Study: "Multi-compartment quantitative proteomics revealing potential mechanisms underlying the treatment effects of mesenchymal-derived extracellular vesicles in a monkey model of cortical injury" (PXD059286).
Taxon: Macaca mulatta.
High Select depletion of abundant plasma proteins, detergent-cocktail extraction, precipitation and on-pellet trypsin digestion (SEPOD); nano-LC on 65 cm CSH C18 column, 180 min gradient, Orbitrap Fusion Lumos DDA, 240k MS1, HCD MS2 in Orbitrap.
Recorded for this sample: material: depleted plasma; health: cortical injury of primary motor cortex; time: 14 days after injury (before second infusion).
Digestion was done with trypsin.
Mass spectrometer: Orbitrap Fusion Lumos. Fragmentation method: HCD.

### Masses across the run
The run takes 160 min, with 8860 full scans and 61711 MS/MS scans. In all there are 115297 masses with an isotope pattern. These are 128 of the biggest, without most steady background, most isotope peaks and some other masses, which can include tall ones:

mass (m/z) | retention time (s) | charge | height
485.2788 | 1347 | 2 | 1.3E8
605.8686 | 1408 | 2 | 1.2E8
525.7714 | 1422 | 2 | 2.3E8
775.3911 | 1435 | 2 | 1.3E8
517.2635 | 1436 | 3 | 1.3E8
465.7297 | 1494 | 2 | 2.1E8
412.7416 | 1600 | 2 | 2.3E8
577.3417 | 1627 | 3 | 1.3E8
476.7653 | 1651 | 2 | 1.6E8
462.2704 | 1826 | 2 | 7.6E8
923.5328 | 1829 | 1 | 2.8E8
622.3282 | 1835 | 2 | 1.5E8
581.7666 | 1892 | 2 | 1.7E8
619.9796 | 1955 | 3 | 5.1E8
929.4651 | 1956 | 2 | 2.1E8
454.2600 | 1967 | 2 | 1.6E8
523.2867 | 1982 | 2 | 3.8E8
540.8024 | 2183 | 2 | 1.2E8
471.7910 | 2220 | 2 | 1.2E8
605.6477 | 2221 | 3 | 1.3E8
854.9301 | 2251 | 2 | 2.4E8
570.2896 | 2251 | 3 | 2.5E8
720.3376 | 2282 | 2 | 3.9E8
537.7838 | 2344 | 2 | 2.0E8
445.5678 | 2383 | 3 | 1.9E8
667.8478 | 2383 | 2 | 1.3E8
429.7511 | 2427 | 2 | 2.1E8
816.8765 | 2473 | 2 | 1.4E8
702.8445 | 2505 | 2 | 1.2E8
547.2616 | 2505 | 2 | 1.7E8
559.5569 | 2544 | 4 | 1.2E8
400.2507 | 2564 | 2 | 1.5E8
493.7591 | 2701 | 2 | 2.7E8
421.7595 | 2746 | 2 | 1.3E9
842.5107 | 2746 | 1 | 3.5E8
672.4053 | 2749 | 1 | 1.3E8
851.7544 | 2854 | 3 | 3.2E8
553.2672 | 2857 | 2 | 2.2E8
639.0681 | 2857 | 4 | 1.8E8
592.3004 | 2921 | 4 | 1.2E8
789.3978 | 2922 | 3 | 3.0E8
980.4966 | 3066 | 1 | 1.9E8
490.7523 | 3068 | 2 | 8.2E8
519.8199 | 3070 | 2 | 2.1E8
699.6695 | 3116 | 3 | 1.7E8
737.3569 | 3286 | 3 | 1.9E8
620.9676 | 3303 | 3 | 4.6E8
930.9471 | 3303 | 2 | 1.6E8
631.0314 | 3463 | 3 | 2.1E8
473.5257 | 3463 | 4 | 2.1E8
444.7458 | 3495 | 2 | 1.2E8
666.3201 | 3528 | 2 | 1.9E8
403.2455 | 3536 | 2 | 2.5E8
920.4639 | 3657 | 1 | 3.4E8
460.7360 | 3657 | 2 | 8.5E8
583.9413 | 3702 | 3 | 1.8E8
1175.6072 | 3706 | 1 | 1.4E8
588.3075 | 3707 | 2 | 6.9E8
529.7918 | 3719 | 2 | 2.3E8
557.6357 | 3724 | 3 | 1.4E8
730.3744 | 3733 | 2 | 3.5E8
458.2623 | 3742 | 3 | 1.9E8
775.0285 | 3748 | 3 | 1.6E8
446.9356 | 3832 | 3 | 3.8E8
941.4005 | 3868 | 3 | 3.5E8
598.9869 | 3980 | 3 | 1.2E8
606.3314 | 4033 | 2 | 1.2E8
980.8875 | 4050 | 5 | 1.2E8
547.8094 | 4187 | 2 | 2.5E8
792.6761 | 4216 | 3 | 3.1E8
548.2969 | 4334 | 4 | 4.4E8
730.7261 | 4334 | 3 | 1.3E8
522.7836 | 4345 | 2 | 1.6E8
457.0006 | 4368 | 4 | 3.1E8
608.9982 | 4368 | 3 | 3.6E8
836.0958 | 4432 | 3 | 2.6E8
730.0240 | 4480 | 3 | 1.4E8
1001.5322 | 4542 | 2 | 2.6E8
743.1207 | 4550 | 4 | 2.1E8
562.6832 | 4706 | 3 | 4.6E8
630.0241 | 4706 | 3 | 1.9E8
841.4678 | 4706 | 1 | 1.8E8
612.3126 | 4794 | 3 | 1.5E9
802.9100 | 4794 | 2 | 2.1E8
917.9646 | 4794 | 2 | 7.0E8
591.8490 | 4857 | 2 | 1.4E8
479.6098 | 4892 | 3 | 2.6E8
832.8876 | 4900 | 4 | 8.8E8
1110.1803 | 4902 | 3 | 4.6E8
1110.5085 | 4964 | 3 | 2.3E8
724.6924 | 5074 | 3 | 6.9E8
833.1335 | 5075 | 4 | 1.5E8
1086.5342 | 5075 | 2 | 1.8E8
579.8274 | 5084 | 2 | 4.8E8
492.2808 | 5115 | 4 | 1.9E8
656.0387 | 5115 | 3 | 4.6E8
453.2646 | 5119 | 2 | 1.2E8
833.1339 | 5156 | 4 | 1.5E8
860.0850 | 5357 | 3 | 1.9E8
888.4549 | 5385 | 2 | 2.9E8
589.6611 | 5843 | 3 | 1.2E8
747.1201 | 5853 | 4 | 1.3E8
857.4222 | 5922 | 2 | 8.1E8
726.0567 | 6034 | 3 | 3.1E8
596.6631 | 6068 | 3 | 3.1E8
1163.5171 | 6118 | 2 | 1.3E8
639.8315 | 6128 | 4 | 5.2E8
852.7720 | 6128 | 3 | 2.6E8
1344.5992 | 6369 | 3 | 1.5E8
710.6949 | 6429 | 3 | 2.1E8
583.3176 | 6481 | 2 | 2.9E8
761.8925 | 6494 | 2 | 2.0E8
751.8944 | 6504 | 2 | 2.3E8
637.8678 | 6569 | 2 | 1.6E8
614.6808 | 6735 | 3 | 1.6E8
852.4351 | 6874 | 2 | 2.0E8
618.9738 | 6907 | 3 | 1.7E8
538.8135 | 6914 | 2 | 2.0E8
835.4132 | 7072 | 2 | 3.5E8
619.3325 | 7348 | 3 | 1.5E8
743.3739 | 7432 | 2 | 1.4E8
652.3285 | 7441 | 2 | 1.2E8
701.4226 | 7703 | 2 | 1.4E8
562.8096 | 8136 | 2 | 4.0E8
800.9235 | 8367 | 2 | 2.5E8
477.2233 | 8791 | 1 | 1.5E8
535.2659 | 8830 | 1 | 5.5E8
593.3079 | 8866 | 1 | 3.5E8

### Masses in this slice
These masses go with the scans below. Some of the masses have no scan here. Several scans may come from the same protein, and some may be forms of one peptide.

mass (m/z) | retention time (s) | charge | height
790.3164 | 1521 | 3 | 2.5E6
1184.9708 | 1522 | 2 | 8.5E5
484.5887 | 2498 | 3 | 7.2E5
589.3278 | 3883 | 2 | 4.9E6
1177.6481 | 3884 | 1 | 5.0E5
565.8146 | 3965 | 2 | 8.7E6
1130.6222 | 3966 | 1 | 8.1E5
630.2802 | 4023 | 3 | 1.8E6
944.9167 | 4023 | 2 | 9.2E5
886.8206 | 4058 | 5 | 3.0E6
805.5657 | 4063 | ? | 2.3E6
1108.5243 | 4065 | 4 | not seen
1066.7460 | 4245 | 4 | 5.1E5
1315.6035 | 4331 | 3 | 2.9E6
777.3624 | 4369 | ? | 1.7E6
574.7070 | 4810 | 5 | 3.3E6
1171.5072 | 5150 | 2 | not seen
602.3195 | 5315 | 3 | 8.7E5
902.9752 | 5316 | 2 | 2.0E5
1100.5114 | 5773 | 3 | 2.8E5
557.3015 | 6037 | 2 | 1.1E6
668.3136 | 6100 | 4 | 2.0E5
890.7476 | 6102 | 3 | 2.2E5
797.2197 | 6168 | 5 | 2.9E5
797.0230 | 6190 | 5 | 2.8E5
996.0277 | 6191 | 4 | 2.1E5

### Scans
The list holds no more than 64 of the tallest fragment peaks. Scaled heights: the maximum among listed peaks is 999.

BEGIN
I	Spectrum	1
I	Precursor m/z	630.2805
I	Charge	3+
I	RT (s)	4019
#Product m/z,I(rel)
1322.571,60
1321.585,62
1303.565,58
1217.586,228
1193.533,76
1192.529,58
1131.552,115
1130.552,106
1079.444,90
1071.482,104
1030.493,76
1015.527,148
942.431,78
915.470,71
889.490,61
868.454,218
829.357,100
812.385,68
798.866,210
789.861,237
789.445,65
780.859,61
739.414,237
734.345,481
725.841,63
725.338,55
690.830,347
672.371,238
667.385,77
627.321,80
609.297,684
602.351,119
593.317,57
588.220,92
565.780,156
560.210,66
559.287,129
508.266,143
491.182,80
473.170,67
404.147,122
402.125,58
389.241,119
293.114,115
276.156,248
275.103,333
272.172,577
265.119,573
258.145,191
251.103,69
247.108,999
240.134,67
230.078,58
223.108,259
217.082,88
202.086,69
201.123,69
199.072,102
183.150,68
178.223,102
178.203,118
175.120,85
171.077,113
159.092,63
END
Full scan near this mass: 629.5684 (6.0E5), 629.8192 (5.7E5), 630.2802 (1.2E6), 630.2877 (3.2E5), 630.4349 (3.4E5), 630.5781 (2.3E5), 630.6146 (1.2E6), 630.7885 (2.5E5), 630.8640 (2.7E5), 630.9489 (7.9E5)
Top candidate: EYESYSDFEHNVIEK (prob. 0.99)
Matched peaks: int(ES-18) = 199.072 | int(ES) = 217.082 | int(SY-28) = 223.108 | int(SY) = 251.103 | y2-18 = 258.145 | a2 = 265.119 | b2-18 = 275.103 | y2 = 276.156 | b2 = 293.114 | y3 = 389.241 | b3-18 = 404.147 | b4-18 = 491.182 | y8^2 = 508.266 | y9^2 = 565.780 | y5 = 602.351 | y10^2 = 609.297 | y11^2 = 690.830 | y12-18^2 = 725.338 | y12-18^2 iso1 = 725.841 | y12^2 = 734.345 | y6 = 739.414 | y13-18^2 = 789.861 | y13^2 = 798.866 | y7 = 868.454 | y8 = 1015.527 | y9 = 1130.552 | y9 iso1 = 1131.552 | y10 = 1217.586
Apparently also in the isolation window: DNDGWLTADPR (2+, m/z 630.29): y1 = 175.120 | b2 = 230.078 | y2 = 272.172 | b4 = 402.125 | y5 = 559.287 | y6 = 672.371 | y8 = 915.470 | y9 = 1030.493

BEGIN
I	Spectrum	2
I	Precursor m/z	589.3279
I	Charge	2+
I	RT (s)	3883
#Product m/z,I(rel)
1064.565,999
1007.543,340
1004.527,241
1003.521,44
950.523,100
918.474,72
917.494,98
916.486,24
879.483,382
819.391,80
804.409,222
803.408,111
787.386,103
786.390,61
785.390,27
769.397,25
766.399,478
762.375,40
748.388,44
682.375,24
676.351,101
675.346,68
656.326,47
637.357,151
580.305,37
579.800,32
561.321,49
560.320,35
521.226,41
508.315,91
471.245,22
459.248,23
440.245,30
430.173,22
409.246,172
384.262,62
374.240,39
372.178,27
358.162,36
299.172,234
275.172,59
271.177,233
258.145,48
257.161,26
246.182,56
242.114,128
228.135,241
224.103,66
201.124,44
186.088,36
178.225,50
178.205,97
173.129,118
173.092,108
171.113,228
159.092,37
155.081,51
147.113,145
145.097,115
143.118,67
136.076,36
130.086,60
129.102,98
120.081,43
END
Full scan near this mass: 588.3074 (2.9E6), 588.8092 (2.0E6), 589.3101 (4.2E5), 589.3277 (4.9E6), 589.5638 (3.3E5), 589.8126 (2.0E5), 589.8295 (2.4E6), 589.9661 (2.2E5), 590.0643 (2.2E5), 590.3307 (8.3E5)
Top candidate: IGGAIEEVYVK (prob. 0.99)
Matched peaks: y1-18 = 129.102 | y1-17 = 130.086 | Y immonium = 136.076 | a2 = 143.118 | y1 = 147.113 | b2 = 171.113 | int(GGA) = 186.088 | b3 = 228.135 | y2 = 246.182 | a4 = 271.177 | b4 = 299.172 | int(EEV) = 358.162 | int(IEE) = 372.178 | y3 = 409.246 | y7^2 = 440.245 | int(IEEV) = 471.245 | y4 = 508.315 | int(EEVY) = 521.226 | y5 = 637.357 | y6-18 = 748.388 | y6 = 766.399 | y7 = 879.483 | y8 = 950.523 | y9 = 1007.543 | y10 = 1064.565
Apparently also in the isolation window: ATSIQDWVQK (2+, m/z 588.31): b2 = 173.092 | y2 = 275.172 | y3 = 374.240 | y4 = 560.320 | y5 = 675.346 | y6 = 803.408 | y7 = 916.486 | y8 = 1003.521

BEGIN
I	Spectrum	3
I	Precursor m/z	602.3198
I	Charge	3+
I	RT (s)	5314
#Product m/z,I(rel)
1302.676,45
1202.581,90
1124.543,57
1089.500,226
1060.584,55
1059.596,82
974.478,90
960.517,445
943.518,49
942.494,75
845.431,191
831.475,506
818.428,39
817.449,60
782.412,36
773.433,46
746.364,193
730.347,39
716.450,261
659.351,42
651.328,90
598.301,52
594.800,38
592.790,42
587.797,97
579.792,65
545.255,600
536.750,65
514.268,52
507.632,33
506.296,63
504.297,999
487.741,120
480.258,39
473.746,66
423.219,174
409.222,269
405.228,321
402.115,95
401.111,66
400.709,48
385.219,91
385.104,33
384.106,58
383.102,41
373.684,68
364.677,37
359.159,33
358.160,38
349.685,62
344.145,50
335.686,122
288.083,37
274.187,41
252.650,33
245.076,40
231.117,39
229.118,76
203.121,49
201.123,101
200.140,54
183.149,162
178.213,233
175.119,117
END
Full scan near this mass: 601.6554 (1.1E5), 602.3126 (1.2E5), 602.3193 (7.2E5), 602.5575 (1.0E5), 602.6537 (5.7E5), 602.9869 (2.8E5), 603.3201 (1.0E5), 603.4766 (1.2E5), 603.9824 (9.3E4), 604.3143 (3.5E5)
Top candidate: NKRDTMVEDLVVMVR (prob. 0.99)
Matched peaks: y1 = 175.119 | int(VE-28) = 201.123 | y3^2 = 203.121 | int(VE) = 229.118 | int(MV) = 231.117 | int(ED) = 245.076 | y4^2 = 252.650 | y2 = 274.187 | int(VED) = 344.145 | int(EDL) = 358.160 | b6-18^2 = 364.677 | b6^2 = 373.684 | y3 = 405.228 | b7^2 = 423.219 | b8^2 = 487.741 | y4 = 504.297 | b4 = 514.268 | b9^2 = 545.255 | b10-18^2 = 592.790 | b5-17 = 598.301 | b11^2 = 651.328 | y6 = 716.450 | b6 = 746.364 | y7 = 831.475 | b7 = 845.431 | y8 = 960.517 | b8 = 974.478 | y9 = 1059.596 | b9 = 1089.500 | b10 = 1202.581

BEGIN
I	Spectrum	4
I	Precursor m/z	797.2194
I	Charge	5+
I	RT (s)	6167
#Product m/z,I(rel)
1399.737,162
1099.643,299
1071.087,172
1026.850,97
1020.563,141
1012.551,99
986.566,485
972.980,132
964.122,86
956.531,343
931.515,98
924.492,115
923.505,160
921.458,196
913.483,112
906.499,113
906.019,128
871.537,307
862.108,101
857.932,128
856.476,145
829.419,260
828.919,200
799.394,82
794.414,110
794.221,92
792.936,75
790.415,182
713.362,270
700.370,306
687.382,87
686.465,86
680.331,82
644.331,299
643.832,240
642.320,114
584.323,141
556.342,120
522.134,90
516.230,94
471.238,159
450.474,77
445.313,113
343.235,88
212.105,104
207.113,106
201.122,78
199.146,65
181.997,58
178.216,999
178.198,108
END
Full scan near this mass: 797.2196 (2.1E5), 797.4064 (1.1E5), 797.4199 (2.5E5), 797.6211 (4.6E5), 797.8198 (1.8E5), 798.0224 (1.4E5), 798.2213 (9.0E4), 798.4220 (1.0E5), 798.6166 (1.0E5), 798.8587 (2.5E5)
Top candidate: SFVHLEPLPHELPC[+57.0215]GQTQTVQAHYILN[+0.9840]GGALQGLKK (prob. 0.98)
Matched peaks: int(TV) = 201.122 | a2 = 207.113 | y4 = 445.313 | b4 = 471.238 | y5-17 = 556.342 | b5 = 584.323 | b11^2 = 643.832 | b11^2 iso1 = 644.331 | y6 = 686.465 | int(PLPHEL) = 687.382 | b12^2 = 700.370 | b6 = 713.362 | b14^2 = 828.919 | y23^3 = 829.419 | y16^2 = 856.476 | y9 = 871.537 | y17^2 = 906.019 | b16^2 = 921.458 | b8 = 923.505 | y18^2 = 956.531 | y10 = 986.566 | b9 = 1020.563 | y20^2 = 1071.087 | y11 = 1099.643 | b12 = 1399.737

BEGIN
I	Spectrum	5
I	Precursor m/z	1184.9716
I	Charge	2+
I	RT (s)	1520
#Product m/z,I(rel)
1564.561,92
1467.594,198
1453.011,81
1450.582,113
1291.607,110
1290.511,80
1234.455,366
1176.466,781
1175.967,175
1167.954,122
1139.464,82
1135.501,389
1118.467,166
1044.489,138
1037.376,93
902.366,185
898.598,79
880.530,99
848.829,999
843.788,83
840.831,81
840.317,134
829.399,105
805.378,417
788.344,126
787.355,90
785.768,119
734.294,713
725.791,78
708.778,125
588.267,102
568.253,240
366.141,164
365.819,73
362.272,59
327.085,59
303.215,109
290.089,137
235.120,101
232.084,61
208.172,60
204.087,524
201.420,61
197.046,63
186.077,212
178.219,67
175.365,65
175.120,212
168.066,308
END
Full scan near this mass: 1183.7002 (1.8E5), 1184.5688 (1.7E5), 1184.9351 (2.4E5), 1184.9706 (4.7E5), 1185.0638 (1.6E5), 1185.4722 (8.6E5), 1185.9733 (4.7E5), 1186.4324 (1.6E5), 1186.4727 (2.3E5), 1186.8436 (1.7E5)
Top candidate: LLC[+57.0215]NGDNDC[+57.0215]GDQSDEANC[+57.0215]RR (prob. 0.90)
Matched peaks: y1 = 175.120 | y4-17 = 588.267 | y12-17^2 = 725.791 | y12^2 = 734.294 | b7 = 787.355 | y6-17 = 788.344 | y6 = 805.378 | y14-17^2 = 840.317 | y14^2 = 848.829 | b8 = 902.366 | y9-17 = 1118.467 | y9 = 1135.501 | p-18^2 = 1175.967 | p-17^2 = 1176.466 | b11 = 1234.455 | y11-17 = 1290.511 | y12 = 1467.594 | b14 = 1564.561

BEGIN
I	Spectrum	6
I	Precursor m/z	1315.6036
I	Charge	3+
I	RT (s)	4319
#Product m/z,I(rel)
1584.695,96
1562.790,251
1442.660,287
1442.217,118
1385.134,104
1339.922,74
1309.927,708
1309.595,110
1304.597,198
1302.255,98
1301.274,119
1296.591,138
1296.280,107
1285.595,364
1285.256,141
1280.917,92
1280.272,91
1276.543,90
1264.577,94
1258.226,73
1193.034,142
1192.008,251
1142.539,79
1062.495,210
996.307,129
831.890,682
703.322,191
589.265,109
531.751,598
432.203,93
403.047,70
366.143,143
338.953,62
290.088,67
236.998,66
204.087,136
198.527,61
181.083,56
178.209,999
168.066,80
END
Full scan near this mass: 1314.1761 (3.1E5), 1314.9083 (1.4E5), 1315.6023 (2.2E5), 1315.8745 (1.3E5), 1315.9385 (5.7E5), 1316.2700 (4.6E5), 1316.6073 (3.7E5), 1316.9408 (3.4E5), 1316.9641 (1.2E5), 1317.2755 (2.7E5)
Top candidate: YAYLLRPSQFHGEPC[+57.0215]NFSDKEVEDC[+57.0215]VTNRPC[+57.0215]R (prob. 0.60) / other (prob. 0.40)
Matched peaks: y3 = 432.203 | y8^2 = 531.751 | y9^2 = 589.265 | y11^2 = 703.322 | y13^2 = 831.890 | y8 = 1062.495 | y19^2 = 1192.008 | y21-17^2 = 1276.543 | p-18^3 = 1309.595 | p-17^3 = 1309.927 | b13 = 1562.790

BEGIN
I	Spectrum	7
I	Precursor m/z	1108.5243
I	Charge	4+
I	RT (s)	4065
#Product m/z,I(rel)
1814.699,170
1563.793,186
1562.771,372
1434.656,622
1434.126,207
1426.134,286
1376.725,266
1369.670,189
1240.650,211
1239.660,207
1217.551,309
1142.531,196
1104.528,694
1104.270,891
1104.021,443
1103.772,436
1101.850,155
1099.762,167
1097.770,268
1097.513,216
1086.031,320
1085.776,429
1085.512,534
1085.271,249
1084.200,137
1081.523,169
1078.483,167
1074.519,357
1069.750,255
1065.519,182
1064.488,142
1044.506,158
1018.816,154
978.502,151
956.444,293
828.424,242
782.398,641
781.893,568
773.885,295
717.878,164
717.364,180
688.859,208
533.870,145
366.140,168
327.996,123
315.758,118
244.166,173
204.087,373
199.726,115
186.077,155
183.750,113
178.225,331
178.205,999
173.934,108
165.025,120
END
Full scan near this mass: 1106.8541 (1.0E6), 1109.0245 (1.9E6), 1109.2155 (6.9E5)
Top candidate: YAYLLRPSQFHGEPC[+57.0215]NFSDKEVEDC[+57.0215]VTNRPC[+57.0215]RTQVR via the M+2 peak (prob. 0.50) / YAYLLRPSQFHGEPC[+57.0215]N[+0.9840]FSDKEVEDC[+57.0215]VTNRPC[+57.0215]RTQVR via the M+1 peak (prob. 0.05) / other (prob. 0.45)
Matched peaks, assuming the first: b11^2 = 688.859 | b12^2 = 717.364 | y12^2 = 773.885 | b13^2 = 781.893 | b13^2 iso1 = 782.398 | y23^3 = 956.444 | y17-17^2 = 1065.519 | p-17^4 = 1103.772 | p-17^4 iso1 = 1104.021 | p-17^4 iso2 = 1104.270 | p-17^4 iso3 = 1104.528 | b10 = 1239.660 | b11 = 1376.725 | y23^2 = 1434.126 | b13 = 1562.771

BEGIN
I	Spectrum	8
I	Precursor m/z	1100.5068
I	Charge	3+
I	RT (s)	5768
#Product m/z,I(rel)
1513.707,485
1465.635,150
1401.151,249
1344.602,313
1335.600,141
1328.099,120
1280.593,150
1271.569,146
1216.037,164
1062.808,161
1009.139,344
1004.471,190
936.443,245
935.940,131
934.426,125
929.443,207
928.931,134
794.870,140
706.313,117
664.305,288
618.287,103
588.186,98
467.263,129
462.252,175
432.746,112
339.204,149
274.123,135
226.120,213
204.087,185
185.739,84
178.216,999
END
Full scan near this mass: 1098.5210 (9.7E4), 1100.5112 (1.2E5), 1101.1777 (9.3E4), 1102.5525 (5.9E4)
Top candidate: IC[+57.0215]PQLQQ[+0.9840]YEMHGPEGLRVGYYDSDVMGR (prob. 0.45) / IC[+57.0215]PQLQ[+0.9840]QYEMHGPEGLRVGYYDSDVMGR (prob. 0.40) / other (prob. 0.15)
Matched peaks, assuming the first: b2 = 274.123 | int(PQL) = 339.204 | y4 = 462.252 | int(PQLQ) = 467.263 | y6 = 664.305 | b11-18^2 = 706.313 | y17^2 = 935.940 | y17^2 iso1 = 936.443 | y18^2 = 1004.471 | y27^3 = 1062.808 | y21^2 = 1216.037 | y22-18^2 = 1271.569 | y23-18^2 = 1335.600 | y23^2 = 1344.602 | y24^2 = 1401.151 | y26^2 = 1513.707

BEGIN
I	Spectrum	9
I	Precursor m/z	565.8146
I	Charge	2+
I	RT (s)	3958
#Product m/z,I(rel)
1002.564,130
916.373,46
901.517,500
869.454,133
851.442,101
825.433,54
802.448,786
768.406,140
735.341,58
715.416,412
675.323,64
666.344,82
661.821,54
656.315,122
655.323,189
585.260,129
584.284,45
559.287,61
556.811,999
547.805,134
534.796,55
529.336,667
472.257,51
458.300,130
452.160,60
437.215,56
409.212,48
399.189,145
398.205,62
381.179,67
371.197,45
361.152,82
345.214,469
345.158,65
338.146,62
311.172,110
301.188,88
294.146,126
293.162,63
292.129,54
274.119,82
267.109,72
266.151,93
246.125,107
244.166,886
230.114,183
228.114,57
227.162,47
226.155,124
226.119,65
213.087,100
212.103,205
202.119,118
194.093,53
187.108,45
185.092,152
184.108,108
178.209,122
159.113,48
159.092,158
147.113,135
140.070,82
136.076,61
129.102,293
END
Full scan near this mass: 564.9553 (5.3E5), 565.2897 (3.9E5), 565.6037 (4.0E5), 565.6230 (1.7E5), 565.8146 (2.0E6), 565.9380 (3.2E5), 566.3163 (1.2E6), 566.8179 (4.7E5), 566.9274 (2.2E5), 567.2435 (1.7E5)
Top candidate: QTVSWAITPK (prob. 0.99)
Matched peaks: y1-18 = 129.102 | y1 = 147.113 | W immonium = 159.092 | int(VS-28) = 159.113 | int(VS) = 187.108 | a2 = 202.119 | b2-18 = 212.103 | b2-17 = 213.087 | y2-18 = 226.155 | b2 = 230.114 | y2 = 244.166 | int(SW-28) = 246.125 | int(SW) = 274.119 | a3 = 301.188 | b3-18 = 311.172 | int(SWA) = 345.158 | y3 = 345.214 | b4-18 = 398.205 | b4-17 = 399.189 | y4 = 458.300 | int(WAIT) = 472.257 | y5 = 529.336 | p-18^2 = 556.811 | b5-18 = 584.284 | b6-18 = 655.323 | y6 = 715.416 | b7-18 = 768.406 | y7 = 802.448 | b8-18 = 869.454 | y8 = 901.517 | y9 = 1002.564

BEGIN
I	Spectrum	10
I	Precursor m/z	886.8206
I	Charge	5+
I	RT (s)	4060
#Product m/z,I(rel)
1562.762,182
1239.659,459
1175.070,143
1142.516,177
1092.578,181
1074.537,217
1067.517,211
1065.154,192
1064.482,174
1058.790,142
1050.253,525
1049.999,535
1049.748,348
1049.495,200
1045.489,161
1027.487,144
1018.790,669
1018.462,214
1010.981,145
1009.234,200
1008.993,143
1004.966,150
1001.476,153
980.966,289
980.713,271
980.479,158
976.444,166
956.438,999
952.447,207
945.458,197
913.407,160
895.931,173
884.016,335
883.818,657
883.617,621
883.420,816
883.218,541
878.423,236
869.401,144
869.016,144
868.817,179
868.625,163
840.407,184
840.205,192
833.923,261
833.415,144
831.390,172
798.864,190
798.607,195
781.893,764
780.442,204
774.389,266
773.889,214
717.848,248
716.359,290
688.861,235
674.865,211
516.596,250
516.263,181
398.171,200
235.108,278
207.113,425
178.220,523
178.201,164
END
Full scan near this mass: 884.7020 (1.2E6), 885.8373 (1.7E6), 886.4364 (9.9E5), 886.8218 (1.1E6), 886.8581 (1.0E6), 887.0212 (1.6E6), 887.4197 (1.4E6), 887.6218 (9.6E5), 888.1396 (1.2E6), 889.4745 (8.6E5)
Top candidate: YAYLLRPSQFHGEPC[+57.0215]NFSDKEVEDC[+57.0215]VTNRPC[+57.0215]RTQVR via the M+1 peak (prob. 0.85) / other (prob. 0.15)
Matched peaks: a2 = 207.113 | b2 = 235.108 | b3 = 398.171 | y12^3 = 516.263 | y12^3 iso1 = 516.596 | b11^2 = 688.861 | y17^3 = 716.359 | y12^2 = 773.889 | y12^2 iso1 = 774.389 | b6 = 780.442 | b13^2 = 781.893 | p-17^5 = 883.218 | p-17^5 iso1 = 883.420 | p-17^5 iso2 = 883.617 | p-17^5 iso3 = 883.818 | y14^2 = 895.931 | y15^2 = 945.458 | y23^3 = 956.438 | y16-17^2 = 1001.476 | y25^3 = 1018.462 | y25^3 iso1 = 1018.790 | b9 = 1092.578 | y19^2 = 1175.070 | b10 = 1239.659

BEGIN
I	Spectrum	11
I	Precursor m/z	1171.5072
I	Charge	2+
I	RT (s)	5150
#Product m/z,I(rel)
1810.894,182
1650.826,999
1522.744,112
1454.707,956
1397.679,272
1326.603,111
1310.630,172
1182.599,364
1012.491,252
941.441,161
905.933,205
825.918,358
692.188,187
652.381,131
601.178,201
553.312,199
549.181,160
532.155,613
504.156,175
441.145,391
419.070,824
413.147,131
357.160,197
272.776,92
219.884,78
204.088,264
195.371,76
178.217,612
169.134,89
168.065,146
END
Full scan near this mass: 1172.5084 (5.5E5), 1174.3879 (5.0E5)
Top candidate: C[+39.9949]DC[+57.0215]IC[+57.0215]PVGSQGLAC[+57.0215]EVSYRK (prob. 0.75) / other (prob. 0.25)
Matched peaks: int(C[+57.0215]PV) = 357.160 | b3 = 419.070 | a4 = 504.156 | b4 = 532.155 | int(DC[+57.0215]IC[+57.0215]) = 549.181 | y4 = 553.312 | y5 = 652.381 | b5 = 692.188 | y15^2 = 825.918 | y16^2 = 905.933 | y7 = 941.441 | y8 = 1012.491 | y10 = 1182.599 | y12 = 1397.679 | y13 = 1454.707 | y15 = 1650.826

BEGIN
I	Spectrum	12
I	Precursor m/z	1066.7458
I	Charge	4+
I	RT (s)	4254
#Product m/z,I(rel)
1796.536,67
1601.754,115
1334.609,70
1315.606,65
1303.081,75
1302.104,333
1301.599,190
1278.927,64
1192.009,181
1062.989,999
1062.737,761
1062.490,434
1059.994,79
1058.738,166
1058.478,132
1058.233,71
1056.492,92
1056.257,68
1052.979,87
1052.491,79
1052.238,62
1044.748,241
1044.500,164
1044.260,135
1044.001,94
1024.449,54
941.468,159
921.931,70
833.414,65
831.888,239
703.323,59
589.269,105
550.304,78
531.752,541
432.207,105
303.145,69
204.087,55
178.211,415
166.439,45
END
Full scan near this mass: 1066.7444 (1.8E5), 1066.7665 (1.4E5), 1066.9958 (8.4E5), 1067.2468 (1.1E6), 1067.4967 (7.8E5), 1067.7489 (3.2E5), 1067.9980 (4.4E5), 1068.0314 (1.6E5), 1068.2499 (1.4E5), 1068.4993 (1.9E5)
Top candidate: YRYAYLLRPSQFHGEPC[+57.0215]NFSDKEVEDC[+57.0215]VTNRPC[+57.0215]R (prob. 0.60) / other (prob. 0.40)
Matched peaks: b2-17 = 303.145 | y3 = 432.207 | y8^2 = 531.752 | b8^2 = 550.304 | y9^2 = 589.269 | y11^2 = 703.323 | y13^2 = 831.888 | b15^2 = 941.468 | y8-18 = 1044.500 | y8 = 1062.490 | y19^2 = 1192.009 | b21^2 = 1301.599 | b21^2 iso1 = 1302.104 | y32^3 = 1315.606 | b26^2 = 1601.754

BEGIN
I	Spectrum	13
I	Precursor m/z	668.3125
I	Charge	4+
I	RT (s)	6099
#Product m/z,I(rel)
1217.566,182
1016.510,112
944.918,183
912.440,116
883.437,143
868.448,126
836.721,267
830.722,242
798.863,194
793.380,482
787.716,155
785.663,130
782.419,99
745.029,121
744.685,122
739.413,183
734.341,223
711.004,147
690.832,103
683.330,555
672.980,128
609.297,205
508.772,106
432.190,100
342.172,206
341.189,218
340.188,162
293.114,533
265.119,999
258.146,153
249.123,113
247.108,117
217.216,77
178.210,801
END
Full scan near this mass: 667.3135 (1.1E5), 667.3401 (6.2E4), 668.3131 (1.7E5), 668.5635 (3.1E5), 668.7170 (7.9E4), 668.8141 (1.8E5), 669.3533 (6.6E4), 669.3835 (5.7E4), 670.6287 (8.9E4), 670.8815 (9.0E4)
Relative to scan 1, the neutral mass is about 781.40 Da heavier. Shared peaks include scan 1's y6, y7, y10, y10^2, y11^2, y12^2 and y13^2.
Top candidate: YEFTLKEYESYSDFEHNVIEK (prob. 0.90)
Matched peaks: int(FT) = 249.123 | y2-18 = 258.146 | a2 = 265.119 | b2 = 293.114 | y10^2 = 609.297 | y16^3 = 672.980 | y11^2 = 690.832 | y12^2 = 734.341 | y6 = 739.413 | b6 = 782.419 | y19^3 = 793.380 | y13^2 = 798.863 | y7 = 868.448 | y15^2 = 944.918 | y10 = 1217.566

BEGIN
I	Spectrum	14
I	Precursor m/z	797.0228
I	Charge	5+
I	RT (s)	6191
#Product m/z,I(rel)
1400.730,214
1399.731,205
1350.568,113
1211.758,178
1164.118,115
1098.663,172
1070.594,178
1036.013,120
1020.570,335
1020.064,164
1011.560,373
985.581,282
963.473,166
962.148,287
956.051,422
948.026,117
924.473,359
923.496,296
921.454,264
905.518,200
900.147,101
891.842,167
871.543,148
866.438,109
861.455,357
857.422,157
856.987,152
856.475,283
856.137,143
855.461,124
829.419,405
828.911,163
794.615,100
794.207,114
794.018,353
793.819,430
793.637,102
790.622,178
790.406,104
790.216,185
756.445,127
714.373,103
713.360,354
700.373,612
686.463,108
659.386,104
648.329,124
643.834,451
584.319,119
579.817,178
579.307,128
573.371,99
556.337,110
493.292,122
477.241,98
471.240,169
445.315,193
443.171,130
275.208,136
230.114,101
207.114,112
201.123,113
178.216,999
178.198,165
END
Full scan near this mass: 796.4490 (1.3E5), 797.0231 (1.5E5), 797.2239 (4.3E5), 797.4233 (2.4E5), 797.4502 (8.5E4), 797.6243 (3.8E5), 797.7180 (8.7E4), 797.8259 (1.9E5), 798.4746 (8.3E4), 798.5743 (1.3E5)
Compared with scan 4, the neutral mass is about 0.98 Da lighter. Shared peaks include scan 4's b11^2, b12, b12^2, b14^2, b16^2, y4, y6 and y9. Moved by the same mass, divided by the ion's charge: that scan's y10 to 985.581, y11 to 1098.663, y17^2 to 905.518, y18^2 to 956.051, y20^2 to 1070.594.
Top candidate: SFVHLEPLPHELPC[+57.0215]GQTQTVQAHYILNGGALQGLKK (prob. 0.99)
Matched peaks: int(TV) = 201.123 | a2 = 207.114 | int(QT) = 230.114 | y2 = 275.208 | int(PC[+57.0215]GQ) = 443.171 | y4 = 445.315 | b4 = 471.240 | y10^2 = 493.292 | y5-17 = 556.337 | y5 = 573.371 | b10^2 = 579.307 | b5 = 584.319 | b11^2 = 643.834 | b17^3 = 648.329 | y6 = 686.463 | b12^2 = 700.373 | b6 = 713.360 | y14^2 = 756.445 | b14^2 = 828.911 | b15^2 = 857.422 | y24^3 = 861.455 | y9 = 871.543 | y17^2 = 905.518 | b16^2 = 921.454 | b8 = 923.496 | y18^2 = 956.051 | b17-17^2 = 963.473 | y10 = 985.581 | y19-17^2 = 1011.560 | y19^2 = 1020.064 | b9 = 1020.570 | b18^2 = 1036.013 | y20^2 = 1070.594 | y11 = 1098.663 | y12 = 1211.758 | b12 = 1399.731 | b12 iso1 = 1400.730

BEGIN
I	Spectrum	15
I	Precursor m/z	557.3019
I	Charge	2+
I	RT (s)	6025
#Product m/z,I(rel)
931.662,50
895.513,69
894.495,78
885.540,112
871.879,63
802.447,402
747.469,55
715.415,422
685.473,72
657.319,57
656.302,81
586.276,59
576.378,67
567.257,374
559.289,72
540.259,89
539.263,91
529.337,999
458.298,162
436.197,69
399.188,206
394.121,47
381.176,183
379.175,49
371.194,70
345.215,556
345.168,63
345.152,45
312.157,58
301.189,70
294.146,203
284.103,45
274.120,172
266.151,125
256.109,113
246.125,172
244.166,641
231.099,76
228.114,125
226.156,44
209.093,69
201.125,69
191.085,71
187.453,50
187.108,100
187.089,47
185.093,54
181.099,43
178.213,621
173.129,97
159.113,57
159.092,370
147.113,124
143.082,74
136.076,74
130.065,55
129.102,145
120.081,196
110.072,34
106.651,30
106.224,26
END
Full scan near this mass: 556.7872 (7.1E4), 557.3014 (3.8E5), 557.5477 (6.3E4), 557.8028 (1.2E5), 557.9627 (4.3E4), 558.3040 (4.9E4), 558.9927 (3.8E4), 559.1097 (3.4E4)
Compared with scan 9, the neutral mass is about 17.03 Da lighter. Recurring here: that scan's y1, y2, y3, y4, y5, y6 and y7.
Top candidate: [-17.0265]-QTVSWAITPK (prob. 0.99)
Matched peaks: y1-18 = 129.102 | y1 = 147.113 | W immonium = 159.092 | int(VS-28) = 159.113 | int(TV-28) = 173.129 | a2 = 185.093 | int(VS) = 187.108 | int(TV) = 201.125 | y2-18 = 226.156 | y2 = 244.166 | int(SW-28) = 246.125 | int(SW-18) = 256.109 | int(SW) = 274.120 | b3-18 = 294.146 | b3 = 312.157 | y3 = 345.215 | a4 = 371.194 | b4-18 = 381.176 | b4 = 399.188 | y4 = 458.298 | y5 = 529.337 | b5-18 = 567.257 | b6 = 656.302 | y6 = 715.415 | y7 = 802.447

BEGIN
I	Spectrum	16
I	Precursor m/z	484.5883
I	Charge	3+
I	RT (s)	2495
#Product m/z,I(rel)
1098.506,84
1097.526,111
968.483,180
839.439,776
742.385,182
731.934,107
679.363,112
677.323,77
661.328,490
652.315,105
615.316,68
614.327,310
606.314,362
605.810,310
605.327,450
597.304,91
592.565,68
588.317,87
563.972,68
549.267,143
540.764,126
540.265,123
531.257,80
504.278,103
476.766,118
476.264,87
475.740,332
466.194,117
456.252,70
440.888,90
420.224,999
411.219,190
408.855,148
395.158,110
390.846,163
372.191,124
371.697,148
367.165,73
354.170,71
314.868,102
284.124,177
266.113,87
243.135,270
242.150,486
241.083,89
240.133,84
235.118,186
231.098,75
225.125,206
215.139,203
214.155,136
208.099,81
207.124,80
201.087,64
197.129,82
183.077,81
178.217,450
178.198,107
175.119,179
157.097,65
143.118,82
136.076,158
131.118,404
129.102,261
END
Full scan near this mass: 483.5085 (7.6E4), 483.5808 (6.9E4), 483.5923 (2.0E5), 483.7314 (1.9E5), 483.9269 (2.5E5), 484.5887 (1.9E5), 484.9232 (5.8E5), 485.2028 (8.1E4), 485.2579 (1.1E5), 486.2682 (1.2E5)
Top candidate: LQLEEPHTETVR (prob. 0.99)
Matched peaks: y1 = 175.119 | int(PH-28) = 207.124 | a2 = 214.155 | int(LE-28) = 215.139 | b2-17 = 225.125 | int(TE) = 231.098 | int(PH) = 235.118 | b2 = 242.150 | int(LE) = 243.135 | y6^2 = 371.697 | y7-18^2 = 411.219 | y7^2 = 420.224 | y8-18^2 = 475.740 | y4 = 504.278 | y9-18^2 = 540.265 | y9-18^2 iso1 = 540.764 | y9^2 = 549.267 | y5 = 605.327 | y10^2 = 605.810 | y10^2 iso1 = 606.314 | y11-17^2 = 661.328 | y6 = 742.385 | y7 = 839.439 | y8 = 968.483 | y9 = 1097.526

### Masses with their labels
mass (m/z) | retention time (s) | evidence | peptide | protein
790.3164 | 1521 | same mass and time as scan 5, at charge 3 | LLC[+57.0215]NGDNDC[+57.0215]GDQSDEANC[+57.0215]RR | C8B
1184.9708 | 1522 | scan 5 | LLC[+57.0215]NGDNDC[+57.0215]GDQSDEANC[+57.0215]RR | C8B
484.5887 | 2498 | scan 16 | LQLEEPHTETVR | A2M
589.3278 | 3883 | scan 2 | IGGAIEEVYVK | C8B
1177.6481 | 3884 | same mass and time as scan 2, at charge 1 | IGGAIEEVYVK | C8B
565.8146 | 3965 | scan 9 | QTVSWAITPK | A2M
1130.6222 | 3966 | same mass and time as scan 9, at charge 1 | QTVSWAITPK | A2M
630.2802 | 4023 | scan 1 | EYESYSDFEHNVIEK | C8B
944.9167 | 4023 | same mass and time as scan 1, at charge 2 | EYESYSDFEHNVIEK | C8B
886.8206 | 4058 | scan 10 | YAYLLRPSQFHGEPC[+57.0215]NFSDKEVEDC[+57.0215]VTNRPC[+57.0215]RTQVR via the M+1 peak | C8B
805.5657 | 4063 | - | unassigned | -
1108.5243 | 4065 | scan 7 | YAYLLRPSQFHGEPC[+57.0215]NFSDKEVEDC[+57.0215]VTNRPC[+57.0215]RTQVR via the M+2 peak (only a guess) | C8B, if the peptide is right
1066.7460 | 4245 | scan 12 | YRYAYLLRPSQFHGEPC[+57.0215]NFSDKEVEDC[+57.0215]VTNRPC[+57.0215]R (uncertain) | C8B, if the peptide is right
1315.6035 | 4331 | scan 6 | YAYLLRPSQFHGEPC[+57.0215]NFSDKEVEDC[+57.0215]VTNRPC[+57.0215]R (uncertain) | C8B, if the peptide is right
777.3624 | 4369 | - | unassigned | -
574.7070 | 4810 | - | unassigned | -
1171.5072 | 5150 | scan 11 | C[+39.9949]DC[+57.0215]IC[+57.0215]PVGSQGLAC[+57.0215]EVSYRK (uncertain) | C8B, if the peptide is right
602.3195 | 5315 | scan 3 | NKRDTMVEDLVVMVR | C8B
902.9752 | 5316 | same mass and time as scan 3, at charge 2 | NKRDTMVEDLVVMVR | C8B
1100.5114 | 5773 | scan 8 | IC[+57.0215]PQLQQ[+0.9840]YEMHGPEGLRVGYYDSDVMGR (site uncertain) | A2M
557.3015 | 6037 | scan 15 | [-17.0265]-QTVSWAITPK | A2M
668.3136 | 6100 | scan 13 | YEFTLKEYESYSDFEHNVIEK | C8B
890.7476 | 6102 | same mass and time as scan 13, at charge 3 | YEFTLKEYESYSDFEHNVIEK | C8B
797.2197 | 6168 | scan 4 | SFVHLEPLPHELPC[+57.0215]GQTQTVQAHYILN[+0.9840]GGALQGLKK | A2M
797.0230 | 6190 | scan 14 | SFVHLEPLPHELPC[+57.0215]GQTQTVQAHYILNGGALQGLKK | A2M
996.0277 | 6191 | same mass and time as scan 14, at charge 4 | SFVHLEPLPHELPC[+57.0215]GQTQTVQAHYILNGGALQGLKK | A2M

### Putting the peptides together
- Scans 1, 2, 3, 5, 10 and 13: 6 peptides of Complement component C8 beta chain (C8B, A0A1D5RJJ1). These scans cover residues 86-121, 138-157, 227-247, 385-395 and 414-428 of its 591 residues. Scans 6, 7, 11 and 12 may belong here too.
- Scans 4, 8, 9, 14, 15 and 16: 4 peptides of Alpha-2-macroglobulin (A2M, I0FKF5). These scans cover residues 457-492, 688-715, 721-732 and 854-863 of its 1474 residues.